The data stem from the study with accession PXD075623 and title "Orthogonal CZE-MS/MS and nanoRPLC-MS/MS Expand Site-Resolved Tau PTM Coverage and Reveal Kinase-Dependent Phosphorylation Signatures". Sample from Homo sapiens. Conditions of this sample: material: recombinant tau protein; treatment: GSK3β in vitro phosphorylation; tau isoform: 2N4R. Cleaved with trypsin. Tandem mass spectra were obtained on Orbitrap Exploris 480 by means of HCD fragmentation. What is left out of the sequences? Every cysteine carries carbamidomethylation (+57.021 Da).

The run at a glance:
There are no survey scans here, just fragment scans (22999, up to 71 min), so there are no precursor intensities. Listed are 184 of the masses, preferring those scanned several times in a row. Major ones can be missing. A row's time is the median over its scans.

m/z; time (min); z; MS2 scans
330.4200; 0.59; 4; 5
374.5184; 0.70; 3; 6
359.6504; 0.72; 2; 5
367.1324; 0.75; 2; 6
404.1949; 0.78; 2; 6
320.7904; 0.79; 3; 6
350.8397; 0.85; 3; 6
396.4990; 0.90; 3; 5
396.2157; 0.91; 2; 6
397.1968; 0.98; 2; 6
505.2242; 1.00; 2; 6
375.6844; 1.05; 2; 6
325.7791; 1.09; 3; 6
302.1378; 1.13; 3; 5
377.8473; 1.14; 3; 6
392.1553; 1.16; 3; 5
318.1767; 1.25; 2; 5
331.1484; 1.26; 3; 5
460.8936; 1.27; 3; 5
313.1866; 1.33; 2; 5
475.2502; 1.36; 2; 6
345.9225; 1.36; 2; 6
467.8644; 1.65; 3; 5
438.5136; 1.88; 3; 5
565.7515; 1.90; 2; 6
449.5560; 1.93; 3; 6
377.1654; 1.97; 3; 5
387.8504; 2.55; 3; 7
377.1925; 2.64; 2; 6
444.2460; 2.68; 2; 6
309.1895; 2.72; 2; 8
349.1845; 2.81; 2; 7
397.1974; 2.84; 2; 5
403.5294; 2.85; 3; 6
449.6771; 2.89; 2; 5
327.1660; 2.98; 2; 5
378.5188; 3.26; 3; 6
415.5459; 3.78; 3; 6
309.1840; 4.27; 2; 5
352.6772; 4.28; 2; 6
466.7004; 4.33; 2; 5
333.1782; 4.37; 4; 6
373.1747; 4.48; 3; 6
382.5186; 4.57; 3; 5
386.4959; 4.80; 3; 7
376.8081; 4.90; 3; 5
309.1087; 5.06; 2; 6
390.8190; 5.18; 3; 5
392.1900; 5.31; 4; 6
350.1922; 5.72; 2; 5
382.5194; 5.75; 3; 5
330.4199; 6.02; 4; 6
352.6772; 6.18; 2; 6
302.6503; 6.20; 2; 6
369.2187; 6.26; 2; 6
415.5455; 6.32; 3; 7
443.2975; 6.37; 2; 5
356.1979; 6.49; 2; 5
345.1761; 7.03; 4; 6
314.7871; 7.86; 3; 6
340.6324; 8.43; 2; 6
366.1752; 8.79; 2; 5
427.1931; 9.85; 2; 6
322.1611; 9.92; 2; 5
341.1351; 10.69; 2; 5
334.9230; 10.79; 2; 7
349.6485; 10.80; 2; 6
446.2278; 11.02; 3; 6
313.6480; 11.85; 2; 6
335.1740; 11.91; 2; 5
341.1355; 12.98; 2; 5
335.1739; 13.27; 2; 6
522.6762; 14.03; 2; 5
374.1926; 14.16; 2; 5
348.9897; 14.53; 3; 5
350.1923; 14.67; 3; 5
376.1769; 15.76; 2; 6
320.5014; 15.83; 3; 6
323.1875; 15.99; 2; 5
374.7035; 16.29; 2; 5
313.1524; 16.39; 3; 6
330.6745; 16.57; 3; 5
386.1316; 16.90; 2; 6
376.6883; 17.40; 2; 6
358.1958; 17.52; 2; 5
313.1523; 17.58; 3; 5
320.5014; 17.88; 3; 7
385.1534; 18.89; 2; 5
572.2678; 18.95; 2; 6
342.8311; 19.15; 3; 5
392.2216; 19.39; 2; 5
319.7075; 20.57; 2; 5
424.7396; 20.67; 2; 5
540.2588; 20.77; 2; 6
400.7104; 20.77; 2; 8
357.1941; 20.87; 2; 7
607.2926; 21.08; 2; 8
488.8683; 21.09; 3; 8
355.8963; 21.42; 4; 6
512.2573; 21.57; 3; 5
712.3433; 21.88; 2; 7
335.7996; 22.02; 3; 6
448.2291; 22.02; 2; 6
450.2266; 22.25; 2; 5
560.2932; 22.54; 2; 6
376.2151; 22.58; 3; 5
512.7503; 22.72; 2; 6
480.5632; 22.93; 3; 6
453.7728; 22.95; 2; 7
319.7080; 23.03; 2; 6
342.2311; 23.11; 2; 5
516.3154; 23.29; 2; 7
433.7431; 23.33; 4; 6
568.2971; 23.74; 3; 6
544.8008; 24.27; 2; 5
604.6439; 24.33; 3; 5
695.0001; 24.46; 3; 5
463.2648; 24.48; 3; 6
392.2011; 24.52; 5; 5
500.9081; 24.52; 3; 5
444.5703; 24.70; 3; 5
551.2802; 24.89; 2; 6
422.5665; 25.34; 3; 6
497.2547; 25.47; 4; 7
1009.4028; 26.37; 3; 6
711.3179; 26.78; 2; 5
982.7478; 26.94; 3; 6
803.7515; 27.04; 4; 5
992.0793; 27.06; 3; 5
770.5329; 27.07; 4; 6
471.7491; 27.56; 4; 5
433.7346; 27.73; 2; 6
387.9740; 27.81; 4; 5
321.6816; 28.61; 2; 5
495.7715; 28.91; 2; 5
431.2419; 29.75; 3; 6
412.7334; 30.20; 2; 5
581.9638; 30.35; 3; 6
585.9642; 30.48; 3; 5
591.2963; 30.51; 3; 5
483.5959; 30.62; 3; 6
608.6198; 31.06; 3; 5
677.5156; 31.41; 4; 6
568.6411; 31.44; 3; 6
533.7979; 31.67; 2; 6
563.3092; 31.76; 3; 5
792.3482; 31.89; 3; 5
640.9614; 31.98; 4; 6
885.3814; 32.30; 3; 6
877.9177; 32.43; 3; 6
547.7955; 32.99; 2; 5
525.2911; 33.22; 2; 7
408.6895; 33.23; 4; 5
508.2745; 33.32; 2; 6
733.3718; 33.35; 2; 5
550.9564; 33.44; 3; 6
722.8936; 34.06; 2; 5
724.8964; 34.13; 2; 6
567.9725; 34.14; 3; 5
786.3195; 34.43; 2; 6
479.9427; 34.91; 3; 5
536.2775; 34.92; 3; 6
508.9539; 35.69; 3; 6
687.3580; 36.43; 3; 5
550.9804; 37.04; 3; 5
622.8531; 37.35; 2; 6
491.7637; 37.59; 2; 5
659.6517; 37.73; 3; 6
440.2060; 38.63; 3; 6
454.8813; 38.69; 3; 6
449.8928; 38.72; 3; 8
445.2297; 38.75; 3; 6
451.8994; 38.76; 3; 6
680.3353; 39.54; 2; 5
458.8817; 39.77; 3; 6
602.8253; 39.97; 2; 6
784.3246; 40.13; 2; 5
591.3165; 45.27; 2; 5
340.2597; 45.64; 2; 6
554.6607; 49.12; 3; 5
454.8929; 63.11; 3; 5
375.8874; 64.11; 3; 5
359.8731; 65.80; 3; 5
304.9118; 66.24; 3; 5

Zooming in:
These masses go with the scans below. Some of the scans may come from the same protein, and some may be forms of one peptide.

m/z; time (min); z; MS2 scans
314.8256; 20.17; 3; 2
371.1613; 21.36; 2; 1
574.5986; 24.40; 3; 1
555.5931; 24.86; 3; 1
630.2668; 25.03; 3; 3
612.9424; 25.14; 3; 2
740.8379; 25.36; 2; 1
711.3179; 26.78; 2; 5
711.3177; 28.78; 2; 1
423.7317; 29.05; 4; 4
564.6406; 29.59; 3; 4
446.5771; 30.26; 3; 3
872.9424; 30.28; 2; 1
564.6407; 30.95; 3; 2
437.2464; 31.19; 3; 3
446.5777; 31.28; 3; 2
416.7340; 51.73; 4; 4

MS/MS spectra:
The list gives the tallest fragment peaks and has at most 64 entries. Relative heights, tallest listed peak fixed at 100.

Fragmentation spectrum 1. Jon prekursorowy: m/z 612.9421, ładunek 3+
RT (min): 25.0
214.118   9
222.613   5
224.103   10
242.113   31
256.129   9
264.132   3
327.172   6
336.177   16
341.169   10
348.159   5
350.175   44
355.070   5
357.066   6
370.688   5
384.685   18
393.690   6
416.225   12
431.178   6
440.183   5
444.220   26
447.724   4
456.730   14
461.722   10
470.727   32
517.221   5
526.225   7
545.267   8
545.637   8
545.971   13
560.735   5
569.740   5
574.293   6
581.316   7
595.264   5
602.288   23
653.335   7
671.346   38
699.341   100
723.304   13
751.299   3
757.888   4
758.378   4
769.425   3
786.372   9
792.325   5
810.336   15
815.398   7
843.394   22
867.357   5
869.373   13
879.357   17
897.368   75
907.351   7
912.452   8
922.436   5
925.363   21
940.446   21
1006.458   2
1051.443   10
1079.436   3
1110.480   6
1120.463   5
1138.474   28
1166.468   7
Top hit: SGDRSGYSSPGSPGTPGS[Formyl]R
Probability correct: 0.75
Lower-ranked matches: SGDRSGYSSPGSPGT[Formyl]PGSR (prob. 0.10)
Positional isomers that this scan does not fully resolve.
Assignments for the leading candidate: 222.613 (y4²⁺), 224.103 (int(SPG-H2O)), 242.113 (int(SPG)), 256.129 (int(PGT)), 264.132 (y5-H2O²⁺), 341.169 (y7-H2O²⁺), 350.175 (y7²⁺), 384.685 (y8-H2O²⁺), 393.690 (y8²⁺), 440.183 (b9-H2O²⁺), 444.220 (y4), 461.722 (y10-H2O²⁺), 470.727 (y10²⁺), 517.221 (b11-H2O²⁺), 526.225 (b11²⁺), 545.267 (y5), 560.735 (b12-H2O²⁺), 569.740 (b12²⁺), 602.288 (y6), 699.341 (y7), 723.304 (b7), 786.372 (y8), 792.325 (b8-H2O), 810.336 (b8), 843.394 (y9), 869.373 (a9), 879.357 (b9-H2O), 897.368 (b9), 922.436 (y10-H2O), 940.446 (y10), 1051.443 (b11), 1110.480 (a12), 1120.463 (b12-H2O), 1138.474 (b12)

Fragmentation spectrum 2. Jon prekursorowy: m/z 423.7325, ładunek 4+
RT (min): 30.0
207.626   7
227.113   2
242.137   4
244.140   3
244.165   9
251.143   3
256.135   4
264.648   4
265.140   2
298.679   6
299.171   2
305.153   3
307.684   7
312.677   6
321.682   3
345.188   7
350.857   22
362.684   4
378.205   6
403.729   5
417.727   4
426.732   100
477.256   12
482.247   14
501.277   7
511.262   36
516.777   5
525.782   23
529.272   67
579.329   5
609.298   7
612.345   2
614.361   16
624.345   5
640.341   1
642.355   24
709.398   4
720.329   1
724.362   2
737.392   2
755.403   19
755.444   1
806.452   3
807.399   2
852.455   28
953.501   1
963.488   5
Top hit: SRTPSLPTPPT[Formyl]REPK
Probability correct: 0.85
Lower-ranked matches: none found
Assignments: 227.113 (b2-NH3), 244.140 (b2), 244.165 (y2), 256.135 (b5-H2O²⁺), 265.140 (b5²⁺), 312.677 (b6-H2O²⁺), 321.682 (b6²⁺), 345.188 (b3), 350.857 (y9³⁺), 378.205 (y6²⁺), 417.727 (y7-H2O²⁺), 426.732 (y7²⁺), 477.256 (y8²⁺), 501.277 (a5), 511.262 (b5-H2O), 516.777 (y9-H2O²⁺), 525.782 (y9²⁺), 529.272 (b5), 609.298 (int(PPT[Formyl]RE)), 614.361 (a6), 624.345 (b6-H2O), 640.341 (y5-H2O), 642.355 (b6), 737.392 (y6-H2O), 755.403 (y6), 852.455 (y7), 953.501 (y8)

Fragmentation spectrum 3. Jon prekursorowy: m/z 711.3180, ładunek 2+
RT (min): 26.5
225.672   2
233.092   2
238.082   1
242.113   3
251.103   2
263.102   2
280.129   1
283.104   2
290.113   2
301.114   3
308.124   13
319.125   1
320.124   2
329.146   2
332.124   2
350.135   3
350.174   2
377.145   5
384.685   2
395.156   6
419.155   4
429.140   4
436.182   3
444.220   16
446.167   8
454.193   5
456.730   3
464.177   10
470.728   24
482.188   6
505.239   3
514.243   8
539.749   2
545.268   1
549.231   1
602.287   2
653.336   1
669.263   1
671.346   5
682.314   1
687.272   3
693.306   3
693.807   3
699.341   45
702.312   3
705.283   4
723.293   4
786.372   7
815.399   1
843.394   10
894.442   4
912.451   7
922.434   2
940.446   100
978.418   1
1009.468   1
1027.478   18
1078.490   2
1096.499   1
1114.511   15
Top hit: SGYSSPGSPGTPGS[Formyl]R
Probability correct: 0.85
Lower-ranked matches: none found
Assignments: 233.092 (int(YS-H2O)), 242.113 (int(SPG)), 251.103 (int(YS)), 280.129 (a3), 290.113 (b3-H2O), 308.124 (b3), 329.146 (int(SSPG)), 350.174 (y7²⁺), 377.145 (b4-H2O), 384.685 (y8-H2O²⁺), 395.156 (b4), 444.220 (y4), 454.193 (a5), 464.177 (b5-H2O), 470.728 (y10²⁺), 482.188 (b5), 505.239 (y11-H2O²⁺), 514.243 (y11²⁺), 545.268 (y5), 602.287 (y6), 682.314 (y7-NH3), 699.341 (y7), 702.312 (precursor-H2O²⁺), 705.283 (b8-H2O), 723.293 (b8), 786.372 (y8), 843.394 (y9), 922.434 (y10-H2O), 940.446 (y10), 978.418 (b11), 1009.468 (y11-H2O), 1027.478 (y11), 1096.499 (y12-H2O), 1114.511 (y12)

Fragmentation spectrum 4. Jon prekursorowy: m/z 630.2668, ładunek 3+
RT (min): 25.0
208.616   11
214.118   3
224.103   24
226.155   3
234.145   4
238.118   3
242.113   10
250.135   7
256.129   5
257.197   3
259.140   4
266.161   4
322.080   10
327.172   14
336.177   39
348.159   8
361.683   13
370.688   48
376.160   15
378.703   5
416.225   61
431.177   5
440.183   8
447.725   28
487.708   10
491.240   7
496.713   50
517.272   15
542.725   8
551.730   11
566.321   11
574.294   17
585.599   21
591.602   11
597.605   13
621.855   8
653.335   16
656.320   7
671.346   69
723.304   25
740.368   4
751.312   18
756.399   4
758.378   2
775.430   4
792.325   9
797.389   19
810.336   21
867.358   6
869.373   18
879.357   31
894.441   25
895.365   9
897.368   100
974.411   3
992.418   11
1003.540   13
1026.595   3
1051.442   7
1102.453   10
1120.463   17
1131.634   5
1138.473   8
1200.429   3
Top hit: SGDRSGYSSPGS[Phospho]PGTPGSR
Probability correct: 0.90
Lower-ranked matches: SGDRSGYSSPGSPGT[Phospho]PGSR (prob. 0.10)
Positional isomers that this scan does not fully resolve.
Assignments for the leading candidate: 208.616 (y4²⁺), 224.103 (int(SPG-H2O)), 238.118 (int(PGT-H2O)), 242.113 (int(SPG)), 250.135 (y5-H2O²⁺), 256.129 (int(PGT)), 259.140 (y5²⁺), 322.080 (int(PGS[Phospho])), 327.172 (y7-H2O²⁺), 336.177 (y7²⁺), 370.688 (y8-H3PO4²⁺), 416.225 (y4), 440.183 (b9-H2O²⁺), 447.725 (y10-H3PO4²⁺), 487.708 (y10-H2O²⁺), 491.240 (y11-H3PO4²⁺), 496.713 (y10²⁺), 517.272 (y5), 574.294 (y6), 597.605 (precursor-H3PO4³⁺), 653.335 (y7-H2O), 671.346 (y7), 723.304 (b7), 740.368 (y8-H3PO4), 792.325 (b8-H2O), 797.389 (y9-H3PO4), 810.336 (b8), 869.373 (a9), 879.357 (b9-H2O), 894.441 (y10-H3PO4), 895.365 (y9), 897.368 (b9), 974.411 (y10-H2O), 992.418 (y10), 1051.442 (b11), 1120.463 (b12-H3PO4), 1200.429 (b12-H2O)

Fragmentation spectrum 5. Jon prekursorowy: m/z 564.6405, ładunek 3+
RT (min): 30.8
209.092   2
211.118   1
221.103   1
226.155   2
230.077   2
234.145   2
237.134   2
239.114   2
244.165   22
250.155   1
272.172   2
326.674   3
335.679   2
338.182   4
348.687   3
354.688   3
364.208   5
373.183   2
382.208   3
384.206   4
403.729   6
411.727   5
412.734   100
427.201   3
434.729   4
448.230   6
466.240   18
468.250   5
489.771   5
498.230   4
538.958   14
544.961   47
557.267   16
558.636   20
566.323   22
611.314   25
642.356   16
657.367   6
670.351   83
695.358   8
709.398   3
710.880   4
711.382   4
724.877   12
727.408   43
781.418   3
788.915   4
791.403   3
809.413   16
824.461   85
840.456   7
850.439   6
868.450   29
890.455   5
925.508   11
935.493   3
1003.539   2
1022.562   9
Top hit: S[Formyl]RTPSLPTPPTREPK
Probability correct: 0.60
Lower-ranked matches: [Formyl]-SRTPSLPTPPTREPK (prob. 0.15); SRT[Formyl]PSLPTPPTREPK (prob. 0.10)
Positional isomers that this scan does not fully resolve.
Assignments for the leading candidate: 226.155 (y2-H2O), 244.165 (y2), 326.674 (b6-H2O²⁺), 335.679 (b6²⁺), 364.208 (y6²⁺), 373.183 (b3), 384.206 (b7²⁺), 403.729 (y7-H2O²⁺), 412.734 (y7²⁺), 434.729 (b8²⁺), 557.267 (b5), 558.636 (precursor-H2O³⁺), 642.356 (a6), 670.351 (b6), 709.398 (y6-H2O), 724.877 (b13²⁺), 727.408 (y6), 824.461 (y7), 840.456 (a8), 850.439 (b8-H2O), 868.450 (b8), 925.508 (y8), 1022.562 (y9)

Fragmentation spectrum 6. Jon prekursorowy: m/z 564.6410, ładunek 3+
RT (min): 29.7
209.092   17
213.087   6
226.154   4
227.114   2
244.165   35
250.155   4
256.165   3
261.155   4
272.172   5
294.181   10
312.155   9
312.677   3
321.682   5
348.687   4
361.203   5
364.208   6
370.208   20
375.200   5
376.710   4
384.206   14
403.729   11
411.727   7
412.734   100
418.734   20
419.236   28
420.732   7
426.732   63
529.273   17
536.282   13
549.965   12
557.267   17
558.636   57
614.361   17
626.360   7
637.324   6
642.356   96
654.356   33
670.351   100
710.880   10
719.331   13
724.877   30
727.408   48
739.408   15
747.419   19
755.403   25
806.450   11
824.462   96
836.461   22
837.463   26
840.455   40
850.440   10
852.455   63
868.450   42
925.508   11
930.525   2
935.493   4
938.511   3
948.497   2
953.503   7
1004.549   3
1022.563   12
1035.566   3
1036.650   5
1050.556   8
Top hit: SRTPSLPT[Formyl]PPTREPK
Probability correct: 0.35
Lower-ranked matches: none found
Assignments: 226.154 (y2-H2O), 227.114 (b2-NH3), 244.165 (y2), 312.677 (b6-H2O²⁺), 321.682 (b6²⁺), 361.203 (b7-H2O²⁺), 364.208 (y6²⁺), 370.208 (b7²⁺), 403.729 (y7-H2O²⁺), 412.734 (y7²⁺), 529.273 (b5), 558.636 (precursor-H2O³⁺), 614.361 (a6), 642.356 (b6), 724.877 (b13²⁺), 727.408 (y6), 739.408 (b7), 806.450 (y7-H2O), 824.462 (y7), 840.455 (a8), 850.440 (b8-H2O), 868.450 (b8), 935.493 (y8-H2O), 953.503 (y8), 1050.556 (y9)

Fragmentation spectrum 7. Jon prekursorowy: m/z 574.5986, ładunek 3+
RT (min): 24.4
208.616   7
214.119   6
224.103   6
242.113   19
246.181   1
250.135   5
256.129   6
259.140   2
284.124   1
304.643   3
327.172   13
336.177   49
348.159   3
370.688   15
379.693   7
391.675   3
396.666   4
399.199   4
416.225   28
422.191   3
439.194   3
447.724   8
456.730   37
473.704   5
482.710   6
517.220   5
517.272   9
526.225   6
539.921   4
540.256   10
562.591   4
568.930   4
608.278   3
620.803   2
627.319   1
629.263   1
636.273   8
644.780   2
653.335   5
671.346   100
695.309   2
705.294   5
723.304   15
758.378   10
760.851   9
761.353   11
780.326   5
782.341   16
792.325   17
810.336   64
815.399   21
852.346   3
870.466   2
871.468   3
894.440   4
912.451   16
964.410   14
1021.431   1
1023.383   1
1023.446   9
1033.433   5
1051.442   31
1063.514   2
Compared with scan 4, this peptide measures about 167.00 Da lighter. The peaks in common include scan 4's y4, y4²⁺, y5, y5²⁺, y7 and y7²⁺.
Top hit: GDRSGYSSPGSPGTPGSR
Probability correct: 0.90
Lower-ranked matches: none found
Assignments: 208.616 (y4²⁺), 224.103 (int(SPG-H2O)), 242.113 (int(SPG)), 250.135 (y5-H2O²⁺), 256.129 (int(PGT)), 259.140 (y5²⁺), 327.172 (y7-H2O²⁺), 336.177 (y7²⁺), 370.688 (y8-H2O²⁺), 379.693 (y8²⁺), 396.666 (b8-H2O²⁺), 399.199 (y4-NH3), 416.225 (y4), 447.724 (y10-H2O²⁺), 456.730 (y10²⁺), 473.704 (b10-H2O²⁺), 482.710 (b10²⁺), 517.220 (b11-H2O²⁺), 517.272 (y5), 526.225 (b11²⁺), 608.278 (a6), 636.273 (b6), 644.780 (b14-H2O²⁺), 653.335 (y7-H2O), 671.346 (y7), 695.309 (a7), 705.294 (b7-H2O), 723.304 (b7), 758.378 (y8), 782.341 (a8), 792.325 (b8-H2O), 810.336 (b8), 815.399 (y9), 894.440 (y10-H2O), 912.451 (y10), 964.410 (b10), 1023.446 (a11), 1033.433 (b11-H2O), 1051.442 (b11)

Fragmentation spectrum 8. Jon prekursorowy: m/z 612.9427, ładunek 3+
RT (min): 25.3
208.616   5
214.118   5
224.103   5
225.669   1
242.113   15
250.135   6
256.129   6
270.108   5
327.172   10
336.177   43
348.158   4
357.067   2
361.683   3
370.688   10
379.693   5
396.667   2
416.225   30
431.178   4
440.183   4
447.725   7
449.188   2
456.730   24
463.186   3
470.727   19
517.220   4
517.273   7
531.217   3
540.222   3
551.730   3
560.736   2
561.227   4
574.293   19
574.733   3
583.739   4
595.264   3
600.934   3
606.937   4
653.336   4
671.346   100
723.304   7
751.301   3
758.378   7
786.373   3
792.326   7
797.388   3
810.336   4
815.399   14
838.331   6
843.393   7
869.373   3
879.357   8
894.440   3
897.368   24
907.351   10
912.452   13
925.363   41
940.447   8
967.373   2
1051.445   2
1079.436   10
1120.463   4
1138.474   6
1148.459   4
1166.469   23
Relative to scan 4, the neutral mass is about 51.97 Da lighter. Shared peaks include that scan's b7, b8, y4, y4²⁺, y5, y6, y7 and y7²⁺.
Top hit: SGDRSGYSS[Formyl]PGSPGTPGSR
Probability correct: 0.60
Lower-ranked matches: SGDRS[Formyl]GYSSPGSPGTPGSR (prob. 0.10); S[Formyl]GDRSGYSSPGSPGTPGSR (prob. 0.10)
Positional isomers that this scan does not fully resolve.
Assignments for the leading candidate: 208.616 (y4²⁺), 224.103 (int(PGS-H2O)), 242.113 (int(PGS)), 250.135 (y5-H2O²⁺), 256.129 (int(PGT)), 270.108 (int(S[Formyl]PG)), 327.172 (y7-H2O²⁺), 336.177 (y7²⁺), 370.688 (y8-H2O²⁺), 379.693 (y8²⁺), 396.667 (b8-H2O²⁺), 416.225 (y4), 447.725 (y10-H2O²⁺), 456.730 (y10²⁺), 463.186 (b9²⁺), 517.273 (y5), 531.217 (b11-H2O²⁺), 540.222 (b11²⁺), 574.293 (y6), 574.733 (b12-H2O²⁺), 583.739 (b12²⁺), 606.937 (precursor-H2O³⁺), 653.336 (y7-H2O), 671.346 (y7), 723.304 (b7), 758.378 (y8), 792.326 (b8-H2O), 797.388 (y9-H2O), 810.336 (b8), 815.399 (y9), 894.440 (y10-H2O), 897.368 (a9), 907.351 (b9-H2O), 912.452 (y10), 925.363 (b9), 1051.445 (a11), 1079.436 (b11), 1138.474 (a12), 1148.459 (b12-H2O), 1166.469 (b12)

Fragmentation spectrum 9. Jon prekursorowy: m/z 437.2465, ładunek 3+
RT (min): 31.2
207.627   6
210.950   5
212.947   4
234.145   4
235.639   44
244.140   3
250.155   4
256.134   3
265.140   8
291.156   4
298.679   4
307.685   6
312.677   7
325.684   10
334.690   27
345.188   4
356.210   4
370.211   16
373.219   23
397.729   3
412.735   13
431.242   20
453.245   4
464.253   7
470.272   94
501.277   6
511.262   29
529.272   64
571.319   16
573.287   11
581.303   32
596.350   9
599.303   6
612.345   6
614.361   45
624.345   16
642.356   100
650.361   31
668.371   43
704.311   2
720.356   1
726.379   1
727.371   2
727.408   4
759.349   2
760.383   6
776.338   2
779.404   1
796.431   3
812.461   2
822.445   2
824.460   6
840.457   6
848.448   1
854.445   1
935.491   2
Relative to scan 2, this peptide measures about 382.18 Da lighter. Shared peaks include scan 2's b2, b3, b5, b5²⁺ and b6. Moved by the same mass, divided by the ion's charge: that scan's y6 to 373.219 (y3 here), y7 to 470.272 (y4 here), y7²⁺ to 235.639 (y4²⁺ here), y8 to 571.319 (y5 here), y9²⁺ to 334.690 (y6²⁺ here).
Top hit: SRTPSLPTPPTR
Probability correct: 0.99
Lower-ranked matches: none found
Assignments: 235.639 (y4²⁺), 244.140 (b2), 256.134 (b5-H2O²⁺), 265.140 (b5²⁺), 312.677 (b6-H2O²⁺), 325.684 (y6-H2O²⁺), 334.690 (y6²⁺), 345.188 (b3), 370.211 (b7²⁺), 373.219 (y3), 431.242 (precursor-H2O³⁺), 453.245 (y4-NH3), 470.272 (y4), 501.277 (a5), 511.262 (b5-H2O), 529.272 (b5), 571.319 (y5), 614.361 (a6), 624.345 (b6-H2O), 642.356 (b6), 650.361 (y6-H2O), 668.371 (y6), 812.461 (a8), 822.445 (b8-H2O), 840.457 (b8)

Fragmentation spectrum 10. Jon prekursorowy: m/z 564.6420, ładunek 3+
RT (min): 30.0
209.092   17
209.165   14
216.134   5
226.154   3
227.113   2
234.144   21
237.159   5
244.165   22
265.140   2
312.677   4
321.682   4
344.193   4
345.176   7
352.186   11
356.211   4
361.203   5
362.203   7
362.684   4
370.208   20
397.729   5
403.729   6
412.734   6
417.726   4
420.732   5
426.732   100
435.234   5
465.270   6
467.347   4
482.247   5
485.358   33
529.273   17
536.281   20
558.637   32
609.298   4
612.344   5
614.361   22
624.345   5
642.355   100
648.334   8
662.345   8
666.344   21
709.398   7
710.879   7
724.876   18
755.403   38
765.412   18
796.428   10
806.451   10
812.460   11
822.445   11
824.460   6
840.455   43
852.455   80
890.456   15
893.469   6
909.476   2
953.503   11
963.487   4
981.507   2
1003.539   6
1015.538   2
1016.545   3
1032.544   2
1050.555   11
Top hit: SRTPSLPTPPT[Formyl]REPK
Probability correct: 0.35
Lower-ranked matches: none found
Assignments: 226.154 (y2-H2O), 227.113 (b2-NH3), 244.165 (y2), 265.140 (b5²⁺), 312.677 (b6-H2O²⁺), 321.682 (b6²⁺), 361.203 (b7-H2O²⁺), 370.208 (b7²⁺), 417.726 (y7-H2O²⁺), 420.732 (b8²⁺), 426.732 (y7²⁺), 529.273 (b5), 558.637 (precursor-H2O³⁺), 609.298 (int(PPT[Formyl]RE)), 614.361 (a6), 624.345 (b6-H2O), 642.355 (b6), 724.876 (b13²⁺), 755.403 (y6), 812.460 (a8), 822.445 (b8-H2O), 840.455 (b8), 852.455 (y7), 953.503 (y8), 1016.545 (b10-H2O), 1032.544 (y9-H2O), 1050.555 (y9)

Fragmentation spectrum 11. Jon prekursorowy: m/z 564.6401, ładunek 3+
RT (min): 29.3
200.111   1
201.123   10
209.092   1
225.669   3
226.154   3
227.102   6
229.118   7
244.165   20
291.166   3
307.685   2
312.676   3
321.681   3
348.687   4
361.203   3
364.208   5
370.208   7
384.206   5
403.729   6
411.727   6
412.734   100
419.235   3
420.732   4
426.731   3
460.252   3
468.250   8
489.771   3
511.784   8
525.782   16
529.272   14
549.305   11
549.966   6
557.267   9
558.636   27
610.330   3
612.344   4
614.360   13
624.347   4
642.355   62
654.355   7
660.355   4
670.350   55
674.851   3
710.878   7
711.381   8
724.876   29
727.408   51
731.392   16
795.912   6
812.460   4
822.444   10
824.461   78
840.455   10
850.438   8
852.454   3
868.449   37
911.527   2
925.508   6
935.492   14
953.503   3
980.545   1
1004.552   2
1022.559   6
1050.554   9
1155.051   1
The same neutral mass as scan 2, in a different charge state. A modification may sit on another residue here, which would move the fragments between the two sites. The peaks in common include that scan's b5, b6, b6²⁺, y2, y8 and y9²⁺.
Top hit: SRTPSLPT[Formyl]PPTREPK
Probability correct: 0.75
Lower-ranked matches: S[Formyl]RTPSLPTPPTREPK (prob. 0.05)
Positional isomers that this scan does not fully resolve.
Assignments for the leading candidate: 201.123 (int(SL)), 209.092 (int(PT[Formyl]-H2O)), 226.154 (y2-H2O), 227.102 (int(PT[Formyl])), 244.165 (y2), 312.676 (b6-H2O²⁺), 321.681 (b6²⁺), 361.203 (b7-H2O²⁺), 364.208 (y6²⁺), 370.208 (b7²⁺), 403.729 (y7-H2O²⁺), 412.734 (y7²⁺), 468.250 (y8-H2O²⁺), 525.782 (y9²⁺), 529.272 (b5), 558.636 (precursor-H2O³⁺), 612.344 (y5-H2O), 614.360 (a6), 624.347 (b6-H2O), 642.355 (b6), 660.355 (b12²⁺), 724.876 (b13²⁺), 727.408 (y6), 824.461 (y7), 840.455 (a8), 850.438 (b8-H2O), 868.449 (b8), 935.492 (y8-H2O), 953.503 (y8), 1050.554 (y9)

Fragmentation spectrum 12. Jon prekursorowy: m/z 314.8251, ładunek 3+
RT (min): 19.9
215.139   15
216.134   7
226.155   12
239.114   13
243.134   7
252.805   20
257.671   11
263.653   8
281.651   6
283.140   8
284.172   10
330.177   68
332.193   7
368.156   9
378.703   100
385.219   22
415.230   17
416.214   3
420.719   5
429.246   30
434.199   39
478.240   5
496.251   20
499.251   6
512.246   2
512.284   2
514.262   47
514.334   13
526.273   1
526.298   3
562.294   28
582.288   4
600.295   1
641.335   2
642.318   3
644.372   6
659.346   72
Top hit: GEPPKSGDR
Probability correct: 0.98
Lower-ranked matches: none found
Assignments: 216.134 (int(KS)), 226.155 (int(PK)), 252.805 (y7³⁺), 281.651 (y5²⁺), 330.177 (y6²⁺), 378.703 (y7²⁺), 434.199 (y4), 562.294 (y5), 582.288 (int(PPKSGD)), 641.335 (y6-H2O), 642.318 (y6-NH3), 659.346 (y6)

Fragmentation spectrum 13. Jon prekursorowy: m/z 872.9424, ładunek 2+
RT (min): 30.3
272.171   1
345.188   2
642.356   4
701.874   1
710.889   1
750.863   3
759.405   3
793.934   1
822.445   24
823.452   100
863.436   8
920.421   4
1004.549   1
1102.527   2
Top hit: SRTPSLPT[Phospho]PPTREPK as its M+1 isotope
Probability correct: 0.90
Lower-ranked matches: none found
Assignments: 345.188 (b3), 642.356 (b6), 701.874 (b13-H3PO4²⁺), 750.863 (b13²⁺), 822.445 (b8-H3PO4), 823.452 (precursor-H3PO4²⁺), 863.436 (precursor-H2O²⁺), 920.421 (b8), 1004.549 (y9-H3PO4), 1102.527 (y9)

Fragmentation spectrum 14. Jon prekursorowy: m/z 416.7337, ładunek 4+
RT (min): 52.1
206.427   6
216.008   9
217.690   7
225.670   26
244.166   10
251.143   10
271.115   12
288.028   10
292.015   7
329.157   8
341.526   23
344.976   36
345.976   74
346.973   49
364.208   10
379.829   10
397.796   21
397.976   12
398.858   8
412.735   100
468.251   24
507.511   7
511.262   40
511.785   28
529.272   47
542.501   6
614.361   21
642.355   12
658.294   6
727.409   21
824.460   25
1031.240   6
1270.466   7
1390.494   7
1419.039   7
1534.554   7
Compared with scan 2, this peptide measures about 28.00 Da lighter. Shared peaks include that scan's b5, b6 and y2. Shifted by that mass, divided by the ion's charge: scan 2's y6 to 727.409, y6²⁺ to 364.208, y7 to 824.460, y7²⁺ to 412.735, y9²⁺ to 511.785.
Top hit: SRTPSLPTPPTREPK
Probability correct: 0.90
Lower-ranked matches: none found
Assignments: 244.166 (y2), 341.526 (y9³⁺), 364.208 (y6²⁺), 412.735 (y7²⁺), 511.262 (b5-H2O), 511.785 (y9²⁺), 529.272 (b5), 614.361 (a6), 642.355 (b6), 727.409 (y6), 824.460 (y7)

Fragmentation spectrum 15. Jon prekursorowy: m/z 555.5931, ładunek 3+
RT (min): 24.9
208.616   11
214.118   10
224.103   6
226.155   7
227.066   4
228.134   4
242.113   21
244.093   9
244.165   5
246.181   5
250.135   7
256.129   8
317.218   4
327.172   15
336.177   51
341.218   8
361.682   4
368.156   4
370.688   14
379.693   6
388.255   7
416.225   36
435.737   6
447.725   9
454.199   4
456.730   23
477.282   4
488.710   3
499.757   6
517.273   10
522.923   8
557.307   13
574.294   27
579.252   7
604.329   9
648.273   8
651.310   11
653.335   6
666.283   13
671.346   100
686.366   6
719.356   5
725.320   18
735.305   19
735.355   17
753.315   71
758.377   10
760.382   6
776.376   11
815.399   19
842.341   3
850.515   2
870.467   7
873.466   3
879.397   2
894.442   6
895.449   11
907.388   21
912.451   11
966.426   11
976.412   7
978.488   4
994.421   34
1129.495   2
Relative to scan 7, the neutral mass is about 57.02 Da lighter. Shared peaks include that scan's y5, y7, y7²⁺, y8, y8²⁺, y9, y10 and y10²⁺. Shifted by that mass, divided by the ion's charge: scan 7's b6 to 579.252 (b5 here), b7 to 666.283 (b6 here), b8 to 753.315 (b7 here), b10 to 907.388 (b9 here), b10²⁺ to 454.199 (b9²⁺ here).
Top hit: DRSGYSSPGSPGTPGSR
Probability correct: 0.99
Lower-ranked matches: none found
Assignments: 208.616 (y4²⁺), 224.103 (int(SPG-H2O)), 242.113 (int(SPG)), 250.135 (y5-H2O²⁺), 256.129 (int(PGT)), 327.172 (y7-H2O²⁺), 336.177 (y7²⁺), 368.156 (b7-H2O²⁺), 370.688 (y8-H2O²⁺), 379.693 (y8²⁺), 416.225 (y4), 447.725 (y10-H2O²⁺), 454.199 (b9²⁺), 456.730 (y10²⁺), 488.710 (b10-H2O²⁺), 517.273 (y5), 574.294 (y6), 579.252 (b5), 648.273 (b6-H2O), 653.335 (y7-H2O), 666.283 (b6), 671.346 (y7), 725.320 (a7), 735.305 (b7-H2O), 753.315 (b7), 758.377 (y8), 815.399 (y9), 879.397 (a9), 894.442 (y10-H2O), 907.388 (b9), 912.451 (y10), 966.426 (a10), 976.412 (b10-H2O), 994.421 (b10)

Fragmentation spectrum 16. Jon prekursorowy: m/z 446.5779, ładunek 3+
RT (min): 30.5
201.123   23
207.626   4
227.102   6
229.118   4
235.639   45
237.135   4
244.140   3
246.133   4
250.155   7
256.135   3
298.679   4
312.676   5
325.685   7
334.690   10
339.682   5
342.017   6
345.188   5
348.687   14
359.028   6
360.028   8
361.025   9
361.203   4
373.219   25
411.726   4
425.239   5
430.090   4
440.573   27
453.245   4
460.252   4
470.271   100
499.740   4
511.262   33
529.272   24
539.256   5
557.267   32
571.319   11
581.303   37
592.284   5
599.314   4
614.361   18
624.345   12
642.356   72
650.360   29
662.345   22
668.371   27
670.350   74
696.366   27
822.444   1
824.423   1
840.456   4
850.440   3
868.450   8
Against scan 9, this peptide measures about 27.99 Da heavier. Recurring here: that scan's b2, b3, b5, b6, y3, y4 and y4²⁺. Shifted by that mass, divided by the ion's charge: scan 9's b8 to 868.450, y5 to 599.314, y6 to 696.366, y6²⁺ to 348.687.
Top hit: SRTPSLPT[Formyl]PPTR
Probability correct: 0.60
Lower-ranked matches: SRTPS[Formyl]LPTPPTR (prob. 0.25)
Positional isomers that this scan does not fully resolve.
Assignments for the leading candidate: 201.123 (int(SL)), 227.102 (int(PT[Formyl])), 235.639 (y4²⁺), 244.140 (b2), 256.135 (b5-H2O²⁺), 312.676 (b6-H2O²⁺), 339.682 (y6-H2O²⁺), 345.188 (b3), 348.687 (y6²⁺), 361.203 (b7-H2O²⁺), 373.219 (y3), 440.573 (precursor-H2O³⁺), 453.245 (y4-NH3), 470.271 (y4), 511.262 (b5-H2O), 529.272 (b5), 581.303 (y5-H2O), 599.314 (y5), 614.361 (a6), 624.345 (b6-H2O), 642.356 (b6), 696.366 (y6), 840.456 (a8), 850.440 (b8-H2O), 868.450 (b8)

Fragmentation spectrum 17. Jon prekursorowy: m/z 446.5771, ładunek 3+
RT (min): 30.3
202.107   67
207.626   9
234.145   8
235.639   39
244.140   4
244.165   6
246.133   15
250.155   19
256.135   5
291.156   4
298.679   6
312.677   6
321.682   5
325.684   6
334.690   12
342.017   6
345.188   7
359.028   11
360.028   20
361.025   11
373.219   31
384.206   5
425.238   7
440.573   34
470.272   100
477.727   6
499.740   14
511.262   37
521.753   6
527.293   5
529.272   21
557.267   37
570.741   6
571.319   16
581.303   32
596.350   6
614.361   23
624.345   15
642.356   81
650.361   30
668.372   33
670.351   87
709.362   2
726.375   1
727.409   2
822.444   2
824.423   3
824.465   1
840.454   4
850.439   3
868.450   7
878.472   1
Compared with scan 9, this peptide measures about 27.99 Da heavier. Shared peaks include that scan's b2, b3, y3, y4, y4²⁺, y5, y6 and y6²⁺. Moved by the same mass, divided by the ion's charge: scan 9's b5 to 557.267, b6 to 670.351, b7²⁺ to 384.206, b8 to 868.450.
Top hit: SRTPS[Formyl]LPTPPTR
Probability correct: 0.75
Lower-ranked matches: none found
Assignments: 235.639 (y4²⁺), 244.140 (b2), 325.684 (y6-H2O²⁺), 334.690 (y6²⁺), 345.188 (b3), 373.219 (y3), 384.206 (b7²⁺), 440.573 (precursor-H2O³⁺), 470.272 (y4), 529.272 (a5), 557.267 (b5), 571.319 (y5), 642.356 (a6), 650.361 (y6-H2O), 668.372 (y6), 670.351 (b6), 840.454 (a8), 850.439 (b8-H2O), 868.450 (b8), 878.472 (y8-H2O)

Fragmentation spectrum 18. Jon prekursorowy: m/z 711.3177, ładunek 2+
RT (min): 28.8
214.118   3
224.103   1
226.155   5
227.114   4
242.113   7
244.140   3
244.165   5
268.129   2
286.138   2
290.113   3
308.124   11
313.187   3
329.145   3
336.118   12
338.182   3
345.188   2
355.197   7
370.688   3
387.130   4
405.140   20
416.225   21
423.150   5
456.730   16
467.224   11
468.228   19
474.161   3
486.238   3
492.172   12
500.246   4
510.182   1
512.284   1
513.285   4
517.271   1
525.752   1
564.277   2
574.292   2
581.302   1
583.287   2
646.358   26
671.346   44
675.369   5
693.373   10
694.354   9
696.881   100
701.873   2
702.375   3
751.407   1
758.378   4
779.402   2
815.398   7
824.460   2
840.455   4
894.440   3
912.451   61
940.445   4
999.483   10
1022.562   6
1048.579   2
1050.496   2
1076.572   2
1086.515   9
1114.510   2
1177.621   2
Top hit: SGYS[Formyl]SPGSPGTPGSR
Probability correct: 0.35
Lower-ranked matches: [Formyl]-SGYSSPGSPGTPGSR (prob. 0.30); S[Formyl]GYSSPGSPGTPGSR (prob. 0.20)
Positional isomers that this scan does not fully resolve.
Assignments for the leading candidate: 224.103 (int(SPG-H2O)), 242.113 (int(SPG)), 244.140 (y2-H2O), 290.113 (b3-H2O), 308.124 (b3), 329.145 (int(SPGS)), 336.118 (int(GYS[Formyl])), 370.688 (y8-H2O²⁺), 405.140 (b4-H2O), 416.225 (y4), 423.150 (b4), 456.730 (y10²⁺), 492.172 (b5-H2O), 500.246 (y11²⁺), 510.182 (b5), 517.271 (y5), 574.292 (y6), 671.346 (y7), 758.378 (y8), 815.398 (y9), 894.440 (y10-H2O), 912.451 (y10), 999.483 (y11), 1114.510 (y12)

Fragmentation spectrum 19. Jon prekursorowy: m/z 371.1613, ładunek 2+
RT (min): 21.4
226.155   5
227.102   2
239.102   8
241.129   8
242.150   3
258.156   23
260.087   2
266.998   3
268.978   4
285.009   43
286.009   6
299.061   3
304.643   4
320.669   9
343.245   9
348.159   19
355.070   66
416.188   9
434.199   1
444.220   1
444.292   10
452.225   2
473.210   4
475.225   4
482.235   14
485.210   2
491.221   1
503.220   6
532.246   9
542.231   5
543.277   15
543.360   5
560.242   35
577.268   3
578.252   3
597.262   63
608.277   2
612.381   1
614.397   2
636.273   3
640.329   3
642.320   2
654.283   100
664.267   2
Top hit: SGDRSGY
Probability correct: 0.99
Lower-ranked matches: none found
Assignments: 239.102 (y2), 260.087 (b3), 416.188 (b4), 475.225 (a5), 482.235 (y4), 485.210 (b5-H2O), 503.220 (b5), 532.246 (a6), 542.231 (b6-H2O), 560.242 (b6), 597.262 (y5), 636.273 (y6-H2O), 654.283 (y6)

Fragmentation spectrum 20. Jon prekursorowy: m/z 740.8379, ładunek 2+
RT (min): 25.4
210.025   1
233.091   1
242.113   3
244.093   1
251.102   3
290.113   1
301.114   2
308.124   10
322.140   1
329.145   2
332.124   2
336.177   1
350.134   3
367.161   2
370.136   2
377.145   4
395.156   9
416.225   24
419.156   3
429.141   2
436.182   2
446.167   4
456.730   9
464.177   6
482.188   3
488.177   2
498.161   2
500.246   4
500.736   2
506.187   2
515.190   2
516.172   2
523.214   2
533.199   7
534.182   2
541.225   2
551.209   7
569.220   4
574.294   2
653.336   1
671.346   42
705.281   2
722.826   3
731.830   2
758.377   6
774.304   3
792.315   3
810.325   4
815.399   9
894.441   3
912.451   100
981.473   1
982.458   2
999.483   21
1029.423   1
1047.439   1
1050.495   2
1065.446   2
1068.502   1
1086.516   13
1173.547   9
Relative to scan 3, the neutral mass is about 59.04 Da heavier. Recurring here: scan 3's b3, b4 and b5. Moved by the same mass, divided by the ion's charge: scan 3's y7 to 758.377 (y8 here), y10 to 999.483 (y11 here), y10²⁺ to 500.246 (y11²⁺ here), y11 to 1086.516 (y12 here), y12 to 1173.547 (y13 here).
Top hit: SGYSSPGSPGTPGSRS
Probability correct: 0.90
Lower-ranked matches: none found
Assignments: 242.113 (int(SPG)), 290.113 (b3-H2O), 308.124 (b3), 329.145 (int(SSPG)), 367.161 (a4), 377.145 (b4-H2O), 395.156 (b4), 464.177 (b5-H2O), 482.188 (b5), 500.246 (y11²⁺), 705.281 (b8-H2O), 731.830 (precursor-H2O²⁺), 758.377 (y8), 981.473 (y11-H2O), 982.458 (y11-NH3), 999.483 (y11), 1068.502 (y12-H2O), 1086.516 (y12), 1173.547 (y13)

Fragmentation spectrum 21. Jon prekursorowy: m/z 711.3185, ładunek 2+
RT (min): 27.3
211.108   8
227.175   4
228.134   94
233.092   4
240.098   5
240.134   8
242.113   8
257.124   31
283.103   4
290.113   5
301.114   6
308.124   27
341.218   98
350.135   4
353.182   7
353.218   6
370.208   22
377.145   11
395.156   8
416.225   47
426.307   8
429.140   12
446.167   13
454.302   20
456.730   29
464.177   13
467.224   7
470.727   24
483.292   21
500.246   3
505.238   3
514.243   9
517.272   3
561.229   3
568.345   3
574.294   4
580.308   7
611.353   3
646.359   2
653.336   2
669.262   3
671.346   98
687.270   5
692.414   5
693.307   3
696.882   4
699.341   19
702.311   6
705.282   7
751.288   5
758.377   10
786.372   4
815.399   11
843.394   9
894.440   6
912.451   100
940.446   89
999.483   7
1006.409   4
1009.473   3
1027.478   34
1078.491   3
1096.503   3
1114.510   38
Same precursor as scan 3. A modification may sit on another residue here, which would move the fragments between the two sites. The peaks in common include that scan's b4, y8, y9, y10, y10²⁺, y11, y11²⁺ and y12.
Top hit: SGYSSPGS[Formyl]PGTPGSR
Probability correct: 0.80
Lower-ranked matches: SGYSS[Formyl]PGSPGTPGSR (prob. 0.10)
Positional isomers that this scan does not fully resolve.
Assignments for the leading candidate: 242.113 (int(SPG)), 290.113 (b3-H2O), 308.124 (b3), 353.182 (int(PGTP)), 377.145 (b4-H2O), 395.156 (b4), 416.225 (y4), 464.177 (b5-H2O), 470.727 (y10²⁺), 500.246 (y5-NH3), 505.238 (y11-H2O²⁺), 514.243 (y11²⁺), 517.272 (y5), 561.229 (b6-H2O), 574.294 (y6), 653.336 (y7-H2O), 671.346 (y7), 702.311 (precursor-H2O²⁺), 751.288 (b8), 786.372 (y8), 843.394 (y9), 940.446 (y10), 1006.409 (b11), 1009.473 (y11-H2O), 1027.478 (y11), 1096.503 (y12-H2O), 1114.510 (y12)

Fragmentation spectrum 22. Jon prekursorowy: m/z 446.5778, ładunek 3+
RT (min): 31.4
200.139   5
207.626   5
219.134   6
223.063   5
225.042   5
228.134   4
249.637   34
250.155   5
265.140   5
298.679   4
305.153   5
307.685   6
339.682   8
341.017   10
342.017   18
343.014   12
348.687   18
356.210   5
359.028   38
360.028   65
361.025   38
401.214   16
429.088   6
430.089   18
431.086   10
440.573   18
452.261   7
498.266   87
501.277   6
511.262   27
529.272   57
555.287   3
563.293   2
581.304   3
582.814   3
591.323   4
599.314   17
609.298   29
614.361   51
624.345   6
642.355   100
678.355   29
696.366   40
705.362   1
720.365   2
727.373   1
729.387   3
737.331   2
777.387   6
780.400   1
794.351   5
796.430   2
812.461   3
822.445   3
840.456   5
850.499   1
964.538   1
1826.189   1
Top hit: SRTPSLPTPPT[Formyl]R
Probability correct: 0.40
Lower-ranked matches: none found
Assignments: 249.637 (y4²⁺), 265.140 (b5²⁺), 339.682 (y6-H2O²⁺), 348.687 (y6²⁺), 401.214 (y3), 440.573 (precursor-H2O³⁺), 498.266 (y4), 501.277 (a5), 511.262 (b5-H2O), 529.272 (b5), 581.304 (y5-H2O), 599.314 (y5), 614.361 (a6), 624.345 (b6-H2O), 642.355 (b6), 678.355 (y6-H2O), 696.366 (y6), 812.461 (a8), 822.445 (b8-H2O), 840.456 (b8)

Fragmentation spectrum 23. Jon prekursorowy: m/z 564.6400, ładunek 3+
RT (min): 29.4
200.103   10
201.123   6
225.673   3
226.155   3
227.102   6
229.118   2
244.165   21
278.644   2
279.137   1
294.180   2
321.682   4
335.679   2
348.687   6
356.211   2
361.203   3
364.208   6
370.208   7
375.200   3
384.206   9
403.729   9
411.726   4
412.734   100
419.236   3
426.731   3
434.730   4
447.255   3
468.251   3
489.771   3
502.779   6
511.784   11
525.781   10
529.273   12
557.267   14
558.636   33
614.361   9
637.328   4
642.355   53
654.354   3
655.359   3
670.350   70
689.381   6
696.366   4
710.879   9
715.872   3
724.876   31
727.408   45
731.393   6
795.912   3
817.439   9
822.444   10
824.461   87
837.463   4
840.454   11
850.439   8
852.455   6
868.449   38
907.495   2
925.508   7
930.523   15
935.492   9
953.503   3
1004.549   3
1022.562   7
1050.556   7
Top hit: S[Formyl]RTPSLPTPPTREPK
Probability correct: 0.25
Lower-ranked matches: SRT[Formyl]PSLPTPPTREPK (prob. 0.05); SRTPS[Formyl]LPTPPTREPK (prob. 0.05)
Positional isomers that this scan does not fully resolve.
Assignments for the leading candidate: 201.123 (int(SL)), 226.155 (y2-H2O), 227.102 (int(EP)), 244.165 (y2), 279.137 (b5²⁺), 335.679 (b6²⁺), 364.208 (y6²⁺), 375.200 (b7-H2O²⁺), 384.206 (b7²⁺), 403.729 (y7-H2O²⁺), 412.734 (y7²⁺), 434.730 (b8²⁺), 502.779 (y9-H2O²⁺), 511.784 (y9²⁺), 529.273 (a5), 557.267 (b5), 558.636 (precursor-H2O³⁺), 642.355 (a6), 670.350 (b6), 715.872 (b13-H2O²⁺), 724.876 (b13²⁺), 727.408 (y6), 824.461 (y7), 840.454 (a8), 850.439 (b8-H2O), 868.449 (b8), 907.495 (y8-H2O), 925.508 (y8), 1004.549 (y9-H2O), 1022.562 (y9)

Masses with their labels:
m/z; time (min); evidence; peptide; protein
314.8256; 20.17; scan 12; GEPPKSGDR; MAPT
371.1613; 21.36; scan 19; SGDRSGY; MAPT
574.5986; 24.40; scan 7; GDRSGYSSPGSPGTPGSR; MAPT
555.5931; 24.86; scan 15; DRSGYSSPGSPGTPGSR; MAPT
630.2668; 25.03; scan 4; SGDRSGYSSPGS[Phospho]PGTPGSR (site uncertain); MAPT
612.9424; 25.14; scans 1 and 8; SGDRSGYSSPGSPGTPGS[Formyl]R (site uncertain); MAPT
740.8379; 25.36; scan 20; SGYSSPGSPGTPGSRS; MAPT
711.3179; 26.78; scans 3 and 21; SGYSSPGSPGTPGS[Formyl]R; MAPT
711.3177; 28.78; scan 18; SGYS[Formyl]SPGSPGTPGSR (site uncertain); MAPT
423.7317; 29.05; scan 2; SRTPSLPTPPT[Formyl]REPK; MAPT
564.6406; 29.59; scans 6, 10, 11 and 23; SRTPSLPT[Formyl]PPTREPK (site uncertain); MAPT
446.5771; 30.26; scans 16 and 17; SRTPS[Formyl]LPTPPTR (uncertain); MAPT, if the peptide is right
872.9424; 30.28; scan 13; SRTPSLPT[Phospho]PPTREPK as its M+1 isotope; MAPT
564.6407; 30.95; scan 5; S[Formyl]RTPSLPTPPTREPK (site uncertain); MAPT
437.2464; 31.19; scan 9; SRTPSLPTPPTR; MAPT
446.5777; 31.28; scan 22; SRTPSLPTPPT[Formyl]R (only a guess); MAPT, if the peptide is right
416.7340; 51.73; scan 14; SRTPSLPTPPTREPK; MAPT

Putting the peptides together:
- Scans 1, 2, 3, 4, 5, 7, 9, 11, 12, 13, 14, 15, 16, 18, 19, 20 and 21: 9 peptides of Microtubule-associated protein tau (MAPT, P10636). These scans cover residues 503-541 of its 758 residues. Scans 6, 8, 10, 17, 22 and 23 may belong here too.